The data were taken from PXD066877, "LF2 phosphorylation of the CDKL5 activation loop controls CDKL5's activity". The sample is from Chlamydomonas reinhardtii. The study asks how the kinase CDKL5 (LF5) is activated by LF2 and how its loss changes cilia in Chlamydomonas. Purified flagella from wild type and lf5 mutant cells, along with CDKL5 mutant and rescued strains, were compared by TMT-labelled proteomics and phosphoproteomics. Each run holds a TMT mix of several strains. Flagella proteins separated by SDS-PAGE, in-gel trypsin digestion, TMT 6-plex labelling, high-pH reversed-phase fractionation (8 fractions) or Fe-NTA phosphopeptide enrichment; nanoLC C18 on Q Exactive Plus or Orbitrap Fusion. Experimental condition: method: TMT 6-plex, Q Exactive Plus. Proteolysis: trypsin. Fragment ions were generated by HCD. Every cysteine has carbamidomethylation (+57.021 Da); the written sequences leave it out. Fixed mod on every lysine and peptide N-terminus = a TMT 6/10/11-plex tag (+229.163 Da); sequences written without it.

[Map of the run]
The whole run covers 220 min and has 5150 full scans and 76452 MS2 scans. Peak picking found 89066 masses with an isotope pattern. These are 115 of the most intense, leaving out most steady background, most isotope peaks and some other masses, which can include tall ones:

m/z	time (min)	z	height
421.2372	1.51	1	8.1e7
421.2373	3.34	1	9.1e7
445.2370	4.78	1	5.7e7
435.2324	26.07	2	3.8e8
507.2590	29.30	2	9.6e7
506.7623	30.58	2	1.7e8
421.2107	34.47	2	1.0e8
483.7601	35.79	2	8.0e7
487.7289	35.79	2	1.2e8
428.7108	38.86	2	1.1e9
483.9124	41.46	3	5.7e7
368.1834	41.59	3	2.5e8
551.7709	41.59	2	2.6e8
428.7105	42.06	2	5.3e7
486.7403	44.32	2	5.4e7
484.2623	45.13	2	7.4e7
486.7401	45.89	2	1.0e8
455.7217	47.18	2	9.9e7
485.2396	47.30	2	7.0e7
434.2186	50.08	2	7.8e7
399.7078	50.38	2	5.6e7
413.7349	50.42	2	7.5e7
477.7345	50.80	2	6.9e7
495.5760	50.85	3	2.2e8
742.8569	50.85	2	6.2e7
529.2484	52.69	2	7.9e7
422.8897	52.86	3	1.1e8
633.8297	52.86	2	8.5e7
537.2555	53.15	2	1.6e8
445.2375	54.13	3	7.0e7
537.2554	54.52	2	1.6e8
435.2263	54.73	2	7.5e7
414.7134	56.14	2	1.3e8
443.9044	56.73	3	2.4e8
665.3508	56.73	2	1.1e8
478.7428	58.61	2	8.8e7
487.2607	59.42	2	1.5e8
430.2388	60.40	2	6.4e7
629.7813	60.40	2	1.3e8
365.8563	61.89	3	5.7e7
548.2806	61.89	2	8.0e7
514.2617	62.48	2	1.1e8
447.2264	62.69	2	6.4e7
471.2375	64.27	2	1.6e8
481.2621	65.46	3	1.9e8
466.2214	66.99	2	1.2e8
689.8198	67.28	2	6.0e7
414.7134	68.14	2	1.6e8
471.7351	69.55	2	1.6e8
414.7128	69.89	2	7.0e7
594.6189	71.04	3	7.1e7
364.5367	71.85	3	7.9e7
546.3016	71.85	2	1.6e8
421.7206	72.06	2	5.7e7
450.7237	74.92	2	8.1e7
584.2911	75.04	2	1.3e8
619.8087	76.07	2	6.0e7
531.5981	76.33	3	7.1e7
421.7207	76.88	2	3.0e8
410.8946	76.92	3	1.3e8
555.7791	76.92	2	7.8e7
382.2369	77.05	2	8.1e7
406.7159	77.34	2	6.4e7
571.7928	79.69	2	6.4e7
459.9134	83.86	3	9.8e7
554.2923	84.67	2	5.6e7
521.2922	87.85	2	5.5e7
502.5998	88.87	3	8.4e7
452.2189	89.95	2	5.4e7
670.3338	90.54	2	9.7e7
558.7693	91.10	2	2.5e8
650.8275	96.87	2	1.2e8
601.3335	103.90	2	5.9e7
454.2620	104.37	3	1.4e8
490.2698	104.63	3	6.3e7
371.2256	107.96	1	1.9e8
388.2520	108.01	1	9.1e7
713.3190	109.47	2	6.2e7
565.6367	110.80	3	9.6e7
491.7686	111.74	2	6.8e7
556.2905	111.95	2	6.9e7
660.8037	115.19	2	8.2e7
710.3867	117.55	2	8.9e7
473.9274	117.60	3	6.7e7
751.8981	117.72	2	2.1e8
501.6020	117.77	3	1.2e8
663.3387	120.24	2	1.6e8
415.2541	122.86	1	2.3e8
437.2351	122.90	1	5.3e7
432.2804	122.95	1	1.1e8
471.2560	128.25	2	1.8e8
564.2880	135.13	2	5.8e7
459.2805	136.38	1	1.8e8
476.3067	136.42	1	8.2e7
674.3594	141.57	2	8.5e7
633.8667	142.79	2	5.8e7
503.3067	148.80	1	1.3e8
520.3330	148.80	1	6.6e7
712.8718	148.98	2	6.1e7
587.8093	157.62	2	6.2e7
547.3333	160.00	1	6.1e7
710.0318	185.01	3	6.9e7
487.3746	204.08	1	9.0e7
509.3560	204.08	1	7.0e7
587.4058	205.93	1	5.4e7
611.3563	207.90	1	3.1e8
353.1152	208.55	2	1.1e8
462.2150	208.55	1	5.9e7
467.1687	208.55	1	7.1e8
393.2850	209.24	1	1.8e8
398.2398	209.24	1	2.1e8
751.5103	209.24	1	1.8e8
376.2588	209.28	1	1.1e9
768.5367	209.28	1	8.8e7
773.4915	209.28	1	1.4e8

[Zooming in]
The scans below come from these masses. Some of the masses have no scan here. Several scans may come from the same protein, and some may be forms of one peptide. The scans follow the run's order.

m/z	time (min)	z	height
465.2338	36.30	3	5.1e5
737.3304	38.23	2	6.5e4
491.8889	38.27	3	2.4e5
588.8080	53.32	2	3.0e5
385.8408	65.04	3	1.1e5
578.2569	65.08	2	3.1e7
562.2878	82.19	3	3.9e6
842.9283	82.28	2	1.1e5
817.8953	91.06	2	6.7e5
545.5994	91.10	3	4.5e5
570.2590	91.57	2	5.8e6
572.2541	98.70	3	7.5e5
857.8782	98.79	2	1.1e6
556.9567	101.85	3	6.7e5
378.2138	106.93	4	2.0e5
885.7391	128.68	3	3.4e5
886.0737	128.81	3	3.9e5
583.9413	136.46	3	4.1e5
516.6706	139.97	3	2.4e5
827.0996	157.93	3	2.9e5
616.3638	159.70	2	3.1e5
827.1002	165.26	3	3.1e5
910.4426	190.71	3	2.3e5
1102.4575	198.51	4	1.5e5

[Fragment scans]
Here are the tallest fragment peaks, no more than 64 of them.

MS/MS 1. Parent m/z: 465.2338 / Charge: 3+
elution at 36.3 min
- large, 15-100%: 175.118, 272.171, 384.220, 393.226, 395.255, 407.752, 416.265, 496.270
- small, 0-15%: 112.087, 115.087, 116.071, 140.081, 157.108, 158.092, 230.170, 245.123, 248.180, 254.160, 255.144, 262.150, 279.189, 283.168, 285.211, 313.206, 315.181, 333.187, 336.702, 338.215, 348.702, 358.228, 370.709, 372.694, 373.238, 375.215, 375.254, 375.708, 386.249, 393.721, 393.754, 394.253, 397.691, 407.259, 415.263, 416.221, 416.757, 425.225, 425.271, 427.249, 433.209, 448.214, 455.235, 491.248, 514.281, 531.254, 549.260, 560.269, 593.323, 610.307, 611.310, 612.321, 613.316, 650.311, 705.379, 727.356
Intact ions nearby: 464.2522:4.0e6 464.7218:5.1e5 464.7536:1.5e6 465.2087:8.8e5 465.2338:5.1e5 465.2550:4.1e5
Annotation: immonium R-17 112.087, y1-18 157.108, y1-17 158.092, y1 175.118, cleaved tag 230.170, y2-17 245.123, y2 262.150, b3^2 315.181, y3 333.187, b1 358.228, b4^2 372.694, y4 448.214, b7^2 531.254, y5 549.260, y6 650.311, b4-17 727.356
Peptide: QRDDTTDASR, probability 99%
From: Uncharacterized protein (CHLRE_17g703850v5, A8IPZ5)

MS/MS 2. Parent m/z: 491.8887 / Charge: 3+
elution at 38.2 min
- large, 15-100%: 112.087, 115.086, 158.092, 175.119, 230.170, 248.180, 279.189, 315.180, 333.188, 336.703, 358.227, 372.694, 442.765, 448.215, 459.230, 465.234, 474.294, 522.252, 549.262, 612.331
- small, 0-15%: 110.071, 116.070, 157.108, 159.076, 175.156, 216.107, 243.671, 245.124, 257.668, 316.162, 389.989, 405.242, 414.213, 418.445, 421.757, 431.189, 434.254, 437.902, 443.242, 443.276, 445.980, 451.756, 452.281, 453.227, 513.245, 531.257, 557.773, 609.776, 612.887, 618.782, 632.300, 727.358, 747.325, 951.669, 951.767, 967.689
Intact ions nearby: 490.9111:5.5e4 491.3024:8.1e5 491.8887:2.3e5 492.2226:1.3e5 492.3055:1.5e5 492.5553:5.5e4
Compared with scan 1, this peptide measures about 79.96 Da heavier. The peaks in common include that scan's b1, b3^2, b4^2, y1, y3, y4 and y5.
Annotation: immonium R-17 112.087, y1-18 157.108, y1-17 158.092, internal-AS 159.076, y1 175.119, cleaved tag 230.170, y2-17 245.124, b2^2 257.668, b3^2 315.180, y3-17 316.162, y3 333.188, b1 358.227, b4^2 372.694, b5-98^2 414.213, y4-17 431.189, y4 448.215, prec-98^3 459.230, b7-98^2 522.252, y5 549.262, b8-98^2 557.773, b3-17 612.331, y6-98 632.300, b4-17 727.358, y7-98 747.325
Peptide: QRDDT(ph)TDASR, probability 98%
From: Uncharacterized protein (CHLRE_17g703850v5, A8IPZ5)

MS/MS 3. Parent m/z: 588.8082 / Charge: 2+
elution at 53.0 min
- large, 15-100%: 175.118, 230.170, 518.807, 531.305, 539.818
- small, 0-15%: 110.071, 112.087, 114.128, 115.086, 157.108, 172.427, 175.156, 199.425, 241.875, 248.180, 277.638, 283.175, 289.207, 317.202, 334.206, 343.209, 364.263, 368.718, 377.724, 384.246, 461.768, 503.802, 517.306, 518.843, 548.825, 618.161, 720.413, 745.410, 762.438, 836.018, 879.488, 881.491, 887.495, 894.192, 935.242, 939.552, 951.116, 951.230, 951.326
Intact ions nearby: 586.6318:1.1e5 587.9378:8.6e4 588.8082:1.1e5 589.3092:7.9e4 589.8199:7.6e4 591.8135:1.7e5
Annotation: no ion series assigned
Peptide: unidentified

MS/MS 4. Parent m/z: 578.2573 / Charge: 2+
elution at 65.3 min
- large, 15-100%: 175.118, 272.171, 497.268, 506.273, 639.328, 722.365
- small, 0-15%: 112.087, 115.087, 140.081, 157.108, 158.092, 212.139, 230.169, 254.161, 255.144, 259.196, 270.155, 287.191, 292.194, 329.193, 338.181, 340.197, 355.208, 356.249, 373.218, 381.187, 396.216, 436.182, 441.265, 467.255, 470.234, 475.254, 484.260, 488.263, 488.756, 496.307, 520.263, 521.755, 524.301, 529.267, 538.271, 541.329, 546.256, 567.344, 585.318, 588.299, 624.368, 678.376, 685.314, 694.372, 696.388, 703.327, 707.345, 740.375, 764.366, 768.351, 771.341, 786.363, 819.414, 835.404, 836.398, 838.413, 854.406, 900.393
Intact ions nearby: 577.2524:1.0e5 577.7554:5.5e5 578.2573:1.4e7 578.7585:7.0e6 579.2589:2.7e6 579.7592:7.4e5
Annotation: immonium R-17 112.087, y1-18 157.108, y1-17 158.092, y1 175.118, cleaved tag 230.169, y2-18 254.161, y2-17 255.144, a1 259.196, y2 272.171, b1 287.191, y3-98 355.208, a2 356.249, b3 441.265, y4-98 470.234, b4-64 524.301, prec-98^2 529.267, prec-64^2 546.256, b4 588.299, b5-64 639.328, b5-18 685.314, b5 703.327, y7-98 771.341, b6-98 786.363
Peptide: GPGM(ox)DT(ph)PR, probability 99%
From: Uncharacterized protein (CHLRE_17g703850v5, A8IPZ5)

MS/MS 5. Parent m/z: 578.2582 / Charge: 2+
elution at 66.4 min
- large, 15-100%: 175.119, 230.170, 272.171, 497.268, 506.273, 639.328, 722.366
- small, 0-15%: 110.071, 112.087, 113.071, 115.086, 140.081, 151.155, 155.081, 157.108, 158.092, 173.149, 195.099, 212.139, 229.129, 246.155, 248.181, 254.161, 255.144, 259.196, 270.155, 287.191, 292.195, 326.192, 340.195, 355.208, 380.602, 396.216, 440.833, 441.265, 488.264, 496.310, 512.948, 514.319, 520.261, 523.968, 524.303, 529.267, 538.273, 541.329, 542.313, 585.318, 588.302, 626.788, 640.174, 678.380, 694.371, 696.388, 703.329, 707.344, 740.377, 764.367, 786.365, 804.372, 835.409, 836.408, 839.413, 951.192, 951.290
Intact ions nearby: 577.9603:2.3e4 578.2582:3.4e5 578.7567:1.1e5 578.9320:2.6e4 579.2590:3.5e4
Same precursor as scan 4. Recurring here: scan 4's b1, b3, b4, b5, y1 and y2.
Annotation: immonium R-17 112.087, y1-18 157.108, y1-17 158.092, y1 175.119, cleaved tag 230.170, y2-18 254.161, y2-17 255.144, a1 259.196, y2 272.171, b1 287.191, y3-98 355.208, b3 441.265, b4-64 524.303, prec-98^2 529.267, b4 588.302, b5-64 639.328, b5 703.329, b6-98 786.365
Peptide: GPGM(ox)DT(ph)PR, probability 99%
From: Uncharacterized protein (CHLRE_17g703850v5, A8IPZ5)

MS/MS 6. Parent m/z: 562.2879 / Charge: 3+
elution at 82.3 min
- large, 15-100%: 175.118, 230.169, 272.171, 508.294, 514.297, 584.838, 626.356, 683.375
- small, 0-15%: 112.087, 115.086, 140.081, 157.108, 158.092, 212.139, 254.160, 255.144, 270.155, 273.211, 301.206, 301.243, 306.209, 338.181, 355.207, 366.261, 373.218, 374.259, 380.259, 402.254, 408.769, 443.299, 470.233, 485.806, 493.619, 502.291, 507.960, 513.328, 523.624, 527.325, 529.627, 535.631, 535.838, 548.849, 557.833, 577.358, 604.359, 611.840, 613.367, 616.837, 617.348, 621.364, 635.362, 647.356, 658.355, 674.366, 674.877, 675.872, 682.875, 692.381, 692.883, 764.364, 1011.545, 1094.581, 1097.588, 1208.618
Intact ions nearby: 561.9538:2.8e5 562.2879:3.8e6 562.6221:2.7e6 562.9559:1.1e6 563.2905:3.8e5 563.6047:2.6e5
Annotation: immonium R-17 112.087, y1-18 157.108, y1-17 158.092, y1 175.118, cleaved tag 230.169, y2-18 254.160, y2-17 255.144, y2 272.171, a1 273.211, b1 301.206, y3-98 355.207, a2 374.259, b3^2 380.259, b2 402.254, b4^2 408.769, y4-98 470.233, b6^2 485.806, prec-98^3 529.627, b8^2 616.837, b9-98^2 658.355
Peptide: ATKGPGM(ox)DT(ph)PR, probability 99%
From: Uncharacterized protein (CHLRE_17g703850v5, A8IPZ5)

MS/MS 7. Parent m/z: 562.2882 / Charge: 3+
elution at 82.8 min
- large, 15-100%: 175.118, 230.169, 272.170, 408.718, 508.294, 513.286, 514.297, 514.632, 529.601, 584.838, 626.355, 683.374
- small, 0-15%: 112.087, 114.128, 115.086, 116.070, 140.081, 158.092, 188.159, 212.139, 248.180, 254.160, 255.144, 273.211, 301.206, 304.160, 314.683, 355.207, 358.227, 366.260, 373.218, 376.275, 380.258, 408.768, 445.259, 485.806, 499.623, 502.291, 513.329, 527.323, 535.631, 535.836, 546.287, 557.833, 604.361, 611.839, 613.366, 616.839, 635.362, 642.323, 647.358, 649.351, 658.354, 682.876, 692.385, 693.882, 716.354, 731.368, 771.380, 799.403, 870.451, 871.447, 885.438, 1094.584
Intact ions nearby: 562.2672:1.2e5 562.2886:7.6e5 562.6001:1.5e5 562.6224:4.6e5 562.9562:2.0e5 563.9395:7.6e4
The same precursor as scan 6. Shared peaks include that scan's b1, b3^2, b4^2, b6^2, b8^2, y1 and y2.
Annotation: immonium R-17 112.087, y1-17 158.092, y1 175.118, cleaved tag 230.169, y2-18 254.160, y2-17 255.144, y2 272.170, a1 273.211, b1 301.206, y3-98 355.207, b3^2 380.258, b4^2 408.768, b6^2 485.806, b8^2 616.839, b9-98^2 658.354
Peptide: ATKGPGM(ox)DT(ph)PR, probability 99%
From: Uncharacterized protein (CHLRE_17g703850v5, A8IPZ5)

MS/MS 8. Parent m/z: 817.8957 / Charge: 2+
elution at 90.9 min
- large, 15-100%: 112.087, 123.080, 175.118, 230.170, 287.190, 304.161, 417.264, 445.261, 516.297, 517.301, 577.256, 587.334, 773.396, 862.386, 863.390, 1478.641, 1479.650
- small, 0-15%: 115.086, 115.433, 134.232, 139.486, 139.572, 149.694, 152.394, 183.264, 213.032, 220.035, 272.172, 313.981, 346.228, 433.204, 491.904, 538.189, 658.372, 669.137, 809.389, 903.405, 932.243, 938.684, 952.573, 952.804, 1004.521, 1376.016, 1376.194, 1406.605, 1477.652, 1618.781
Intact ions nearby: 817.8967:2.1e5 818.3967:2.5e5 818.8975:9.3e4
Annotation: immonium R-17 112.087, y1 175.118, cleaved tag 230.170, b1 287.190, y2 304.161, a2 346.228, a3 417.264, y3 433.204, b3 445.261, b4 516.297, y5 577.256, b5 587.334, b6 658.372, b7 773.396, prec-17^2 809.389, y8 862.386
Peptide: GSAAAADVGEGSEER, probability 99%
From: Uncharacterized protein (CHLRE_17g703850v5, A8IPZ5)

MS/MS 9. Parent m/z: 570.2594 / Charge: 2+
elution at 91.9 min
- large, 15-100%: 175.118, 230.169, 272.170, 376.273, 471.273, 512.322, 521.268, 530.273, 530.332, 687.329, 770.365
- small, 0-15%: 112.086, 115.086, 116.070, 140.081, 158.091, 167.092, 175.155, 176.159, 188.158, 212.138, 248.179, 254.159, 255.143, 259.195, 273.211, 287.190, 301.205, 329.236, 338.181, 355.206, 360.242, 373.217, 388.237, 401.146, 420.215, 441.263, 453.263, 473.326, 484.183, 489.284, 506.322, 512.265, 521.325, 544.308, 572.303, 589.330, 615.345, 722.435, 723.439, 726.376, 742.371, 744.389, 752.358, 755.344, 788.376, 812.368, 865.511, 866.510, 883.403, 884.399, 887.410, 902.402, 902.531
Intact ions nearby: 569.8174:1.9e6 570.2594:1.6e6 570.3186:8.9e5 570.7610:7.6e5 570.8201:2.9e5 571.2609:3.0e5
Compared with scan 4, this peptide measures about 16.00 Da lighter. The peaks in common include scan 4's b1, b3, y1 and y2. Moved by the same mass: scan 4's b4 to 572.303, b5 to 687.329.
Annotation: immonium R-17 112.086, y1-17 158.091, y1 175.118, cleaved tag 230.169, y2-18 254.159, y2-17 255.143, a1 259.195, y2 272.170, b1 287.190, y3-98 355.206, internal-PGMD 401.146, b3 441.263, prec-98^2 521.268, a4 544.308, b4 572.303, b5 687.329, y7-98 755.344, b6-98 770.365
Peptide: GPGMDT(ph)PR, probability 99%
From: Uncharacterized protein (CHLRE_17g703850v5, A8IPZ5)

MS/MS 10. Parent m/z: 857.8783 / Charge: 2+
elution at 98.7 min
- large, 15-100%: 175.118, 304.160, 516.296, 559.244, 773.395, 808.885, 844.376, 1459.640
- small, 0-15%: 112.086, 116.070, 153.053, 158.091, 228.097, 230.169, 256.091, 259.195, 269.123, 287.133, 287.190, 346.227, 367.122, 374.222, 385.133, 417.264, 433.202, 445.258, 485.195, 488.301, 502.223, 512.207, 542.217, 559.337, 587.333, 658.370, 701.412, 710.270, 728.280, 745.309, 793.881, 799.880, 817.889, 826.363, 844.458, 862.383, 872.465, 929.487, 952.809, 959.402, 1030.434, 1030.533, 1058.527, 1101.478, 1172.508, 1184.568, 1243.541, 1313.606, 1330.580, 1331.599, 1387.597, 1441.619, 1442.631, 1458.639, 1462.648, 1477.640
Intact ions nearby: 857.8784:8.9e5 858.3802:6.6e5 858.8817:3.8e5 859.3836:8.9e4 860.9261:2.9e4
Against scan 8, this peptide measures about 79.97 Da heavier. The peaks in common include that scan's b3, b4, b5, b6, b7, y1, y2 and y3.
Annotation: immonium R-17 112.086, y1-17 158.091, y1 175.118, cleaved tag 230.169, a1 259.195, y2-17 287.133, b1 287.190, y2 304.160, a2 346.227, b2 374.222, a3 417.264, y3 433.202, b3 445.258, a4 488.301, y4-98 502.223, b4 516.296, y5-98 559.244, a5 559.337, b5 587.333, b6 658.370, y7-98 745.309, b7 773.395, prec-98^2 808.885, y8-98 844.376, b8 872.465, b9 929.487, y9-98 959.402, y10-98 1030.434, a10 1030.533, b10 1058.527, y11-98 1101.478, y12-98 1172.508, b12-98 1184.568, y13-98 1243.541, b13-98 1313.606, y14-98 1330.580
Peptide: GSAAAADVGEGS(ph)EER, probability 99%
From: Uncharacterized protein (CHLRE_17g703850v5, A8IPZ5)

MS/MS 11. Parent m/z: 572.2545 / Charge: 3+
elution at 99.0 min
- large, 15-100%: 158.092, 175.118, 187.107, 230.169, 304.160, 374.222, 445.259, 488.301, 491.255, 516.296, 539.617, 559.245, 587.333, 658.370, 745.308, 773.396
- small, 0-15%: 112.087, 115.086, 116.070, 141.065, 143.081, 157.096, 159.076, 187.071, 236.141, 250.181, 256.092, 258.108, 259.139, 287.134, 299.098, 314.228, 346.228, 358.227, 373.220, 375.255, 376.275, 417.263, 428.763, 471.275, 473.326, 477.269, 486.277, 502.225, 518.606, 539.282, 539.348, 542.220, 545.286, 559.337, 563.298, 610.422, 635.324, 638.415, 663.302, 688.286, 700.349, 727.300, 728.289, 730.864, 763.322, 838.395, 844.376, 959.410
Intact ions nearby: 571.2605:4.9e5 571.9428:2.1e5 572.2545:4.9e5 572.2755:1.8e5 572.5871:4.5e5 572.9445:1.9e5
Same neutral mass as scan 10, at another charge and at about the same time. Recurring here: that scan's b2, b3, b4, b5, b6, b7, y1 and y2.
Annotation: immonium R-17 112.087, internal-AA-28 115.086, internal-SA-18 141.065, internal-AA 143.081, internal-VG 157.096, y1-17 158.092, internal-SA 159.076, y1 175.118, internal-AD 187.071, cleaved tag 230.169, internal-AAD 258.108, y2-17 287.134, y2 304.160, a2 346.228, b2 374.222, a3 417.263, b3 445.259, a4 488.301, y4-98 502.225, b4 516.296, y5-98 559.245, a5 559.337, b5 587.333, b6 658.370, y6-98 688.286, y7-98 745.308, b7 773.396, y8-98 844.376, y9-98 959.410
Peptide: GSAAAADVGEGS(ph)EER, probability 99%
From: Uncharacterized protein (CHLRE_17g703850v5, A8IPZ5)

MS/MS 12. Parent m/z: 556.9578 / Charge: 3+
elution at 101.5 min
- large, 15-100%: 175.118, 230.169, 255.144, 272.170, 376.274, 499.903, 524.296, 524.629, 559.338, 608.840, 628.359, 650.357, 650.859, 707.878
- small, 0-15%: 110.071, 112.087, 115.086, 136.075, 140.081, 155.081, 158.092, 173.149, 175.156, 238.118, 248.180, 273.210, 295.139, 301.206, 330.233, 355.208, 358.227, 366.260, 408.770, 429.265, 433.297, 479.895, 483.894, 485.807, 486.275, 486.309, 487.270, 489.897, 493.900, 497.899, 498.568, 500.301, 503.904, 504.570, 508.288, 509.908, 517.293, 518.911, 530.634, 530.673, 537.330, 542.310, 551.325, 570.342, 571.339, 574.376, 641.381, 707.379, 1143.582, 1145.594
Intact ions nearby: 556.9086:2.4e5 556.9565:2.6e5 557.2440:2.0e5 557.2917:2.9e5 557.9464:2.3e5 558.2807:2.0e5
Against scan 6, this peptide measures about 15.99 Da lighter. The peaks in common include that scan's b1, b4^2, b6^2, y1 and y2. Shifted by that mass, divided by the ion's charge: scan 6's b8^2 to 608.840.
Annotation: immonium R-17 112.087, y1-17 158.092, y1 175.118, cleaved tag 230.169, y2-17 255.144, y2 272.170, a1 273.210, b1 301.206, y3-98 355.208, b4^2 408.770, b6^2 485.807, b6^2 isotope 486.309, prec-98^3 524.296, b7^2 551.325, b8^2 608.840, b9-98^2 650.357, b9-98^2 isotope 650.859
Peptide: ATKGPGMDT(ph)PR, probability 99%
From: Uncharacterized protein (CHLRE_17g703850v5, A8IPZ5)

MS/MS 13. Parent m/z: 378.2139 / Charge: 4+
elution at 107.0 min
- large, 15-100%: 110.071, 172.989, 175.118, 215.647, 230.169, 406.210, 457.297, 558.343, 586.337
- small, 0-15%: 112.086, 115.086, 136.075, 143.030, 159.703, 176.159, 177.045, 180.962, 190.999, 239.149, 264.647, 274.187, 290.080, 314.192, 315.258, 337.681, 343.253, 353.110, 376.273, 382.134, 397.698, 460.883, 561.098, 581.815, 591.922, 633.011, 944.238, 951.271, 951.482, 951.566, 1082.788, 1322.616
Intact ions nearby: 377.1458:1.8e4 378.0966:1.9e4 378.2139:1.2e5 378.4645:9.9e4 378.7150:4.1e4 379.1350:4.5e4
Annotation: immonium H 110.071, immonium R-17 112.086, y1 175.118, y3^2 215.647, cleaved tag 230.169, y4-17^2 264.647, y2-17 314.192, a1 315.258, y5^2 337.681, b1 343.253, internal-HED 382.134, y6-17^2 397.698, y6^2 406.210, b2 457.297, a3 558.343, b3 586.337
Peptide: LNELHEDVRR, probability 99%
From: Uncharacterized protein (CHLRE_17g703850v5, A8IPZ5)

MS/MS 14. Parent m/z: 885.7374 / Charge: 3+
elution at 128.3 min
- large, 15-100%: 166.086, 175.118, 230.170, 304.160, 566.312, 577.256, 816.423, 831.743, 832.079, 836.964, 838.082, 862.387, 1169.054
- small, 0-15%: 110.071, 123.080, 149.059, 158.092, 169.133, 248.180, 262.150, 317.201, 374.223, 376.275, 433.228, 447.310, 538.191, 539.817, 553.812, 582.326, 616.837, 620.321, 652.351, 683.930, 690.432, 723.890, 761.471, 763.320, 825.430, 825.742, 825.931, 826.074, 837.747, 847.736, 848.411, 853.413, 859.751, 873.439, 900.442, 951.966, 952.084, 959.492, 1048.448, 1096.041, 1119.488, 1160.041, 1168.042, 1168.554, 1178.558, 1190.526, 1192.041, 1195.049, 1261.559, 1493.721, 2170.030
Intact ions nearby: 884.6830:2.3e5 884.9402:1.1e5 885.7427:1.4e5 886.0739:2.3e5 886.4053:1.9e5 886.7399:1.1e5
Relative to scan 8, the neutral mass is about 1020.41 Da heavier. Recurring here: scan 8's y1, y2, y5 and y8.
Annotation: y1-17 158.092, y1 175.118, cleaved tag 230.170, y2 304.160, b1 317.201, b2 374.223, y5 577.256, b4-64 620.321, y7 763.320, y8 862.387, y10 1048.448, y11 1119.488, y12 1190.526, y13 1261.559
Peptide: SGM(ox)YEKGS(ph)AAAADVGEGSEER, probability 65% / SGM(ox)Y(ph)EKGSAAAADVGEGSEER, probability 30%
From: Uncharacterized protein (CHLRE_17g703850v5, A8IPZ5)

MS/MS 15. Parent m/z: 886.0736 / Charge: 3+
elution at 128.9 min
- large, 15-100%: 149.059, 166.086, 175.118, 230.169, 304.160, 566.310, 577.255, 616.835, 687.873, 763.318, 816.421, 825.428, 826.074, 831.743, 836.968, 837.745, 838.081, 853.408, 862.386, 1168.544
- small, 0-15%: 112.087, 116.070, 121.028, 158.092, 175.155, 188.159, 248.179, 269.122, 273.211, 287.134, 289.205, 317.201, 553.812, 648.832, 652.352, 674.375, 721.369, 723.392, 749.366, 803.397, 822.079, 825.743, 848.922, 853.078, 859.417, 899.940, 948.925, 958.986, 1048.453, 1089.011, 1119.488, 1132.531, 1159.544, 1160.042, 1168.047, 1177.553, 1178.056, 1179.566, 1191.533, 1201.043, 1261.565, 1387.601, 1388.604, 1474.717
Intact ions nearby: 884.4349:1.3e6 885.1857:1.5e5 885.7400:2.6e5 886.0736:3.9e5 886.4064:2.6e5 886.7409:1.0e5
Annotation: immonium R-17 112.087, y1-17 158.092, y1 175.118, cleaved tag 230.169, y2-17 287.134, a1 289.205, y2 304.160, b1 317.201, y5 577.255, b8-98^2 648.832, b5-64 749.366, y7 763.318, prec-98^3 853.078, prec-98^3 isotope 853.408, y8 862.386, y10 1048.453, y11 1119.488, y13 1261.565, y15-98 1387.601, y15-98 isotope 1388.604
Peptide: SGM(ox)YEKGS(ph)AAAADVGEGSEER via the M+1 peak, probability 80% / SGM(ox)Y(ph)EKGSAAAADVGEGSEER via the M+1 peak, probability 15%
From: Uncharacterized protein (CHLRE_17g703850v5, A8IPZ5)

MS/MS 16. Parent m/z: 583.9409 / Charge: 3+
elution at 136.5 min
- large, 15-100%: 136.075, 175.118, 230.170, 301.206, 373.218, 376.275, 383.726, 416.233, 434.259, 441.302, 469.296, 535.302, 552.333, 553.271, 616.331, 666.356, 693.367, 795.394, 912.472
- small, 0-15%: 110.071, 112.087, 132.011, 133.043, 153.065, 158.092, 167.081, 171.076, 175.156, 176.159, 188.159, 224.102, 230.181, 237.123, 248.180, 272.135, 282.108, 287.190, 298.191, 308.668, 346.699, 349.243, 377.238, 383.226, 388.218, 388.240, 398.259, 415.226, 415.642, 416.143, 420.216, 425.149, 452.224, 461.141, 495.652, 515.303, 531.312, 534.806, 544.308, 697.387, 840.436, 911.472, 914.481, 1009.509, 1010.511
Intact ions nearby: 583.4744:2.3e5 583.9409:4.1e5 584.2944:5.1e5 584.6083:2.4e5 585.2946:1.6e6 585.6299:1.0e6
Annotation: immonium R-17 112.087, immonium Y 136.075, y1-17 158.092, y1 175.118, cleaved tag 230.170, y2-17 272.135, b1 301.206, b2 398.259, a3 441.302, y3 452.224, b3 469.296, b4-64 552.333, y4 553.271, b4 616.331, y5 666.356, y6 795.394
Peptide: APAM(ox)AS(ph)TELTYNR, probability 55% / APAM(ox)AST(ph)ELTYNR, probability 45%
From: UspA domain-containing protein (CHLRE_15g638400v5, A0A2K3CWT8)

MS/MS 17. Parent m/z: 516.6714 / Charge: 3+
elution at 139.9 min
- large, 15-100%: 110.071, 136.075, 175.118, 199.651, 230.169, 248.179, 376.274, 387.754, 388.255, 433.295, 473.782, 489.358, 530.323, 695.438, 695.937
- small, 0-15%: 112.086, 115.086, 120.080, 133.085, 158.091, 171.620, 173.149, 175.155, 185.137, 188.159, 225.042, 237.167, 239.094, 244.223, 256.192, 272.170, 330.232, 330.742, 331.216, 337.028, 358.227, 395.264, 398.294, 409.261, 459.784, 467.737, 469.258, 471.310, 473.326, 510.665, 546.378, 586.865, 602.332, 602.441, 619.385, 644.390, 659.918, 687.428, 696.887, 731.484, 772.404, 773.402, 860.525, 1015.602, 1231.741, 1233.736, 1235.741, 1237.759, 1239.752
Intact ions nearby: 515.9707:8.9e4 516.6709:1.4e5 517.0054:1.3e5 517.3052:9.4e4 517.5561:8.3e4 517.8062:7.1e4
Annotation: cleaved tag 230.169, b1 331.216, y1 376.274, b3^2 409.261, b4^2 473.782, y2 489.358, prec-18^3 510.665, b5^2 530.323, b6^2 586.865, y3 602.441, y4 731.484, y5 860.525
Peptide: TKEELLK, probability 99%
From: Uncharacterized protein (CHLRE_17g703850v5, A8IPZ5)

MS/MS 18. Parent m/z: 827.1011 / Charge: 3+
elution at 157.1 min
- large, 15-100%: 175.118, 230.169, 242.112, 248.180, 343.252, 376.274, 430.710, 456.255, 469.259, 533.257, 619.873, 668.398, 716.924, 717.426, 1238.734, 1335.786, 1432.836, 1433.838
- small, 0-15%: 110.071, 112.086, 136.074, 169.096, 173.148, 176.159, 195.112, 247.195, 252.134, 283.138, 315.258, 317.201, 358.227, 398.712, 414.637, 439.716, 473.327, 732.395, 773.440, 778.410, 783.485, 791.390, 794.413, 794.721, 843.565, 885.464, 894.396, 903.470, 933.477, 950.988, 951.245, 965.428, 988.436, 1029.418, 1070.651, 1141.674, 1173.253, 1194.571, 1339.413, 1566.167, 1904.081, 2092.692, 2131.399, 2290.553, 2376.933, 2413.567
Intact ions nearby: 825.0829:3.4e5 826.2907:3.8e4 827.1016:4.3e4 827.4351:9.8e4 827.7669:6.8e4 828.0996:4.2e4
Annotation: immonium R-17 112.086, y1 175.118, cleaved tag 230.169, b1 317.201, y4 456.255, b3-98 533.257, y10^2 619.873, y11^2 668.398, y12^2 716.924, y12^2 isotope 717.426, internal-PAGTVK 783.485, b7-18 1029.418, y8 1070.651, y9 1141.674, y10 1238.734, y11 1335.786, y12 1432.836, y12 isotope 1433.838
Peptide: SM(ox)S(ph)PFTAPPPAGTVKPPSR, probability 98%
From: Uncharacterized protein (CHLRE_17g703850v5, A8IPZ5)

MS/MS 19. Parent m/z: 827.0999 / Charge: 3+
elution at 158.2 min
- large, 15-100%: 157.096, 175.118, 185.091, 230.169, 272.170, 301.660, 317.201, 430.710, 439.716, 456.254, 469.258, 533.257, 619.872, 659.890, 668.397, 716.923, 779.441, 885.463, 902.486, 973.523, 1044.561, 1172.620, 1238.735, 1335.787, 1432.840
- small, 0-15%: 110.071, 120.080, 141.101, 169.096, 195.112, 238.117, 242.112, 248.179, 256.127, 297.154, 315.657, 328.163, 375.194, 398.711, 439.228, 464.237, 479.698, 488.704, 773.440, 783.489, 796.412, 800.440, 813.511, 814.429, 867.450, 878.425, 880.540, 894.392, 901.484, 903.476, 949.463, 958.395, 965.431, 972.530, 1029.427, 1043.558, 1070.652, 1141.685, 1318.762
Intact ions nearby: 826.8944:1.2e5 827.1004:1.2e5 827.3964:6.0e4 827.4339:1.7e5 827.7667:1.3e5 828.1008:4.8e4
Same precursor as scan 18. Shared peaks include scan 18's y8, y9, y10, y10^2, y11, y11^2, y12 and y12^2.
Annotation: immonium F 120.080, internal-AP-28 141.101, internal-PS-28 157.096, internal-AP 169.096, y1 175.118, internal-PS 185.091, internal-PP 195.112, cleaved tag 230.169, b1 317.201, y4-17 439.228, y4 456.254, b2 464.237, b3-98 533.257, y10^2 619.872, y11-17^2 659.890, y11^2 668.397, y12^2 716.923, internal-PAGTVK 783.489, y5 813.511, b6-98 878.425, b7-98 949.463, b6-18 958.395, b7-18 1029.427, y8 1070.652, y9 1141.685, y10 1238.735, y11-17 1318.762, y11 1335.787, y12 1432.840
Peptide: SM(ox)S(ph)PFTAPPPAGTVKPPSR, probability 99%
From: Uncharacterized protein (CHLRE_17g703850v5, A8IPZ5)

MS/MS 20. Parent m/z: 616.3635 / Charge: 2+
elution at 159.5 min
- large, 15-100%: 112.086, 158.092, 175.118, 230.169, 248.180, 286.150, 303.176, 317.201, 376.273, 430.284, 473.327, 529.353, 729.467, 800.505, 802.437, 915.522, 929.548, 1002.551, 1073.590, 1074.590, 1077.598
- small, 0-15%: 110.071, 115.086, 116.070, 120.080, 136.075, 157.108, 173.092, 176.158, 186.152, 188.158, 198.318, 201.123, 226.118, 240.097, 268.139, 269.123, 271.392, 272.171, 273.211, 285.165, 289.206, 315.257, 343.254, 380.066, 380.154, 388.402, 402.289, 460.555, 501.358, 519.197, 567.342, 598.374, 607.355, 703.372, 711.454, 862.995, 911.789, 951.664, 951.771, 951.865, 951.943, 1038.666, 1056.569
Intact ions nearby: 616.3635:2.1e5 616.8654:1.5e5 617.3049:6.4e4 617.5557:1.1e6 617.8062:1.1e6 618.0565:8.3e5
Annotation: immonium R-17 112.086, y1-18 157.108, y1-17 158.092, y1 175.118, internal-SL 201.123, cleaved tag 230.169, y2-18 285.165, y2-17 286.150, a1 289.206, y2 303.176, b1 317.201, a2 402.289, b2 430.284, a3 501.358, b3 529.353, b4-18 598.374, prec-18^2 607.355, y6 703.372, b5-18 711.454, b5 729.467, b6 800.505, y7 802.437, y8 915.522, b7 929.548
Peptide: SLVSLAEQR, probability 99%
From: Uncharacterized protein (CHLRE_17g703850v5, A8IPZ5)

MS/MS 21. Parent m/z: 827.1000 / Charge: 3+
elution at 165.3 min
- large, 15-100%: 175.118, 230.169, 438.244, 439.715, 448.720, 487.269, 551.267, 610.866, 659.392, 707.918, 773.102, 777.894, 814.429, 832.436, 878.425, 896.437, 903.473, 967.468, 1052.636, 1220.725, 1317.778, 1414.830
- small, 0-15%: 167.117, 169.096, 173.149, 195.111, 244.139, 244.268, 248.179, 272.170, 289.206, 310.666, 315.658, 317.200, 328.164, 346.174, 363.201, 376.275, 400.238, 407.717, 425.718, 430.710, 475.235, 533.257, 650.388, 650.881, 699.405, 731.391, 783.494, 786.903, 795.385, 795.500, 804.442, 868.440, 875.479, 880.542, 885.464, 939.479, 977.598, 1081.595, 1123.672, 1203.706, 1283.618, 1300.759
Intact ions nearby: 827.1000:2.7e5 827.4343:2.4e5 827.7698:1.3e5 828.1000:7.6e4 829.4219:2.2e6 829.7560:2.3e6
Annotation: internal-PP-28 167.117, internal-AP 169.096, y1 175.118, internal-PP 195.111, cleaved tag 230.169, y2-98 244.139, a1 289.206, b1 317.200, internal-PFT-18 328.164, internal-PFT 346.174, internal-APPP 363.201, b2-64 400.238, y4-98 438.244, b3-64 487.269, b3-18 533.257, b3 551.267, y10-98^2 610.866, y11-98^2 659.392, y12-98^2 707.918, b5-64 731.391, b5 795.385, y5-98 795.500, b6-64 832.436, a6 868.440, b6-18 878.425, b6 896.437, b7-64 903.473, a7 939.479, b7 967.468, y8-98 1052.636, y9-98 1123.672, y10-98 1220.725, y11-98 1317.778, y12-98 1414.830
Peptide: SM(ox)SPFTAPPPAGTVKPPS(ph)R, probability 99%
From: Uncharacterized protein (CHLRE_17g703850v5, A8IPZ5)

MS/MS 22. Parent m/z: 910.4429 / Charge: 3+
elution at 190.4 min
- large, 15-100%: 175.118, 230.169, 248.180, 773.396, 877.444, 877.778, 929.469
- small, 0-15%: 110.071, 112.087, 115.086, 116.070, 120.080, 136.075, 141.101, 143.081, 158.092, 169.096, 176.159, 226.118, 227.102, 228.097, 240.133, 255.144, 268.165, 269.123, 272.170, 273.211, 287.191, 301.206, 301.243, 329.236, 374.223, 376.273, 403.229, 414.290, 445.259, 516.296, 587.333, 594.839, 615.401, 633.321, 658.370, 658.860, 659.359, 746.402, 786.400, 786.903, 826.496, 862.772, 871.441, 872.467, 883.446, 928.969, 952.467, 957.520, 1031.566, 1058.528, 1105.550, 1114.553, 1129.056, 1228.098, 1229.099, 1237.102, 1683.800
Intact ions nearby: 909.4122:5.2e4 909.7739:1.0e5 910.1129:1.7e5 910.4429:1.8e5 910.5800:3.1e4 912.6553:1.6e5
Annotation: immonium R-17 112.087, y1-17 158.092, y1 175.118, cleaved tag 230.169, b1 287.191, b2 374.223, y3 403.229, b3 445.259, b4 516.296, b5 587.333, y5 633.321, b6 658.370, y11^2 658.860, y11^2 isotope 659.359, y6 746.402, b7 773.396, y14-98^2 786.400, y14-98^2 isotope 786.903, b8 872.467, y17-98^2 928.969, y17-98^2 isotope 929.469, y9 1031.566, b10 1058.528, b23-98^2 1228.098
Peptide: GSAAAADVGEGS(ph)EERATLITEVER via the M+2 peak, probability 98%
From: Uncharacterized protein (CHLRE_17g703850v5, A8IPZ5)

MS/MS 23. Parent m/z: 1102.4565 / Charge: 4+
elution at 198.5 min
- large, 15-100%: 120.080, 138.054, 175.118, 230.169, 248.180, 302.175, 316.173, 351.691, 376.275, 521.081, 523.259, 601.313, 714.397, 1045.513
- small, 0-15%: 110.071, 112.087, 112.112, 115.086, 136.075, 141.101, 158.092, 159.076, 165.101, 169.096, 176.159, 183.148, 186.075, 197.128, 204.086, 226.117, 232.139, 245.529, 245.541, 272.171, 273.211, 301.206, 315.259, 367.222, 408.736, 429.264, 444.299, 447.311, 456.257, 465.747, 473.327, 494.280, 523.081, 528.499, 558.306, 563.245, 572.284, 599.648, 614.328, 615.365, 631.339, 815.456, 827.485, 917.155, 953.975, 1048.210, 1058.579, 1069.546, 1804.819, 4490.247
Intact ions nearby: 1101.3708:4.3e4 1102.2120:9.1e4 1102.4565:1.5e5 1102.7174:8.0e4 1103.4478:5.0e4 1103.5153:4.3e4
Annotation: no ion series assigned
Peptide: no confident match

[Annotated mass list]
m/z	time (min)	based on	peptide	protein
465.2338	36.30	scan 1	QRDDTTDASR	Uncharacterized protein (A8IPZ5)
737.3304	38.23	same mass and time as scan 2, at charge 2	QRDDT(ph)TDASR	Uncharacterized protein (A8IPZ5)
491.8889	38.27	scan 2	QRDDT(ph)TDASR	Uncharacterized protein (A8IPZ5)
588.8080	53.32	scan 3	unknown	-
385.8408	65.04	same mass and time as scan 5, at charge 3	GPGM(ox)DT(ph)PR	Uncharacterized protein (A8IPZ5)
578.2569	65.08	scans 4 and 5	GPGM(ox)DT(ph)PR	Uncharacterized protein (A8IPZ5)
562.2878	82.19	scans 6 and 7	ATKGPGM(ox)DT(ph)PR	Uncharacterized protein (A8IPZ5)
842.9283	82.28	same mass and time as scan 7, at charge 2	ATKGPGM(ox)DT(ph)PR	Uncharacterized protein (A8IPZ5)
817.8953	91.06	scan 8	GSAAAADVGEGSEER	Uncharacterized protein (A8IPZ5)
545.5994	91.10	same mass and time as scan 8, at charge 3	GSAAAADVGEGSEER	Uncharacterized protein (A8IPZ5)
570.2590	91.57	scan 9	GPGMDT(ph)PR	Uncharacterized protein (A8IPZ5)
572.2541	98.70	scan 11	GSAAAADVGEGS(ph)EER	Uncharacterized protein (A8IPZ5)
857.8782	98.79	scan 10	GSAAAADVGEGS(ph)EER	Uncharacterized protein (A8IPZ5)
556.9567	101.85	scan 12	ATKGPGMDT(ph)PR	Uncharacterized protein (A8IPZ5)
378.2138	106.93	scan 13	LNELHEDVRR	Uncharacterized protein (A8IPZ5)
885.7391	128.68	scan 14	SGM(ox)YEKGS(ph)AAAADVGEGSEER (site uncertain)	Uncharacterized protein (A8IPZ5)
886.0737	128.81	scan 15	SGM(ox)YEKGS(ph)AAAADVGEGSEER via the M+1 peak (site uncertain)	Uncharacterized protein (A8IPZ5)
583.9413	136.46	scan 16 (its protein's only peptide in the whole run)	APAM(ox)AS(ph)TELTYNR (site uncertain)	UspA domain-containing protein (A0A2K3CWT8) (rests on one peptide)
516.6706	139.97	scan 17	TKEELLK	Uncharacterized protein (A8IPZ5)
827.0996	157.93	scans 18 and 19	SM(ox)S(ph)PFTAPPPAGTVKPPSR	Uncharacterized protein (A8IPZ5)
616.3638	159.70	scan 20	SLVSLAEQR	Uncharacterized protein (A8IPZ5)
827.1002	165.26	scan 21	SM(ox)SPFTAPPPAGTVKPPS(ph)R	Uncharacterized protein (A8IPZ5)
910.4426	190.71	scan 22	GSAAAADVGEGS(ph)EERATLITEVER via the M+2 peak	Uncharacterized protein (A8IPZ5)
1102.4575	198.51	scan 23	unknown	-

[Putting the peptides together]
- Scans 1, 2, 4, 5, 6, 7, 8, 9, 10, 11, 12, 13, 14, 15, 17, 18, 19, 20, 21 and 22: 10 peptides of Uncharacterized protein (CHLRE_17g703850v5, A8IPZ5). These scans cover residues 14-20, 38-56, 65-75, 139-148, 156-165, 371-379 and 395-424 of its 749 residues.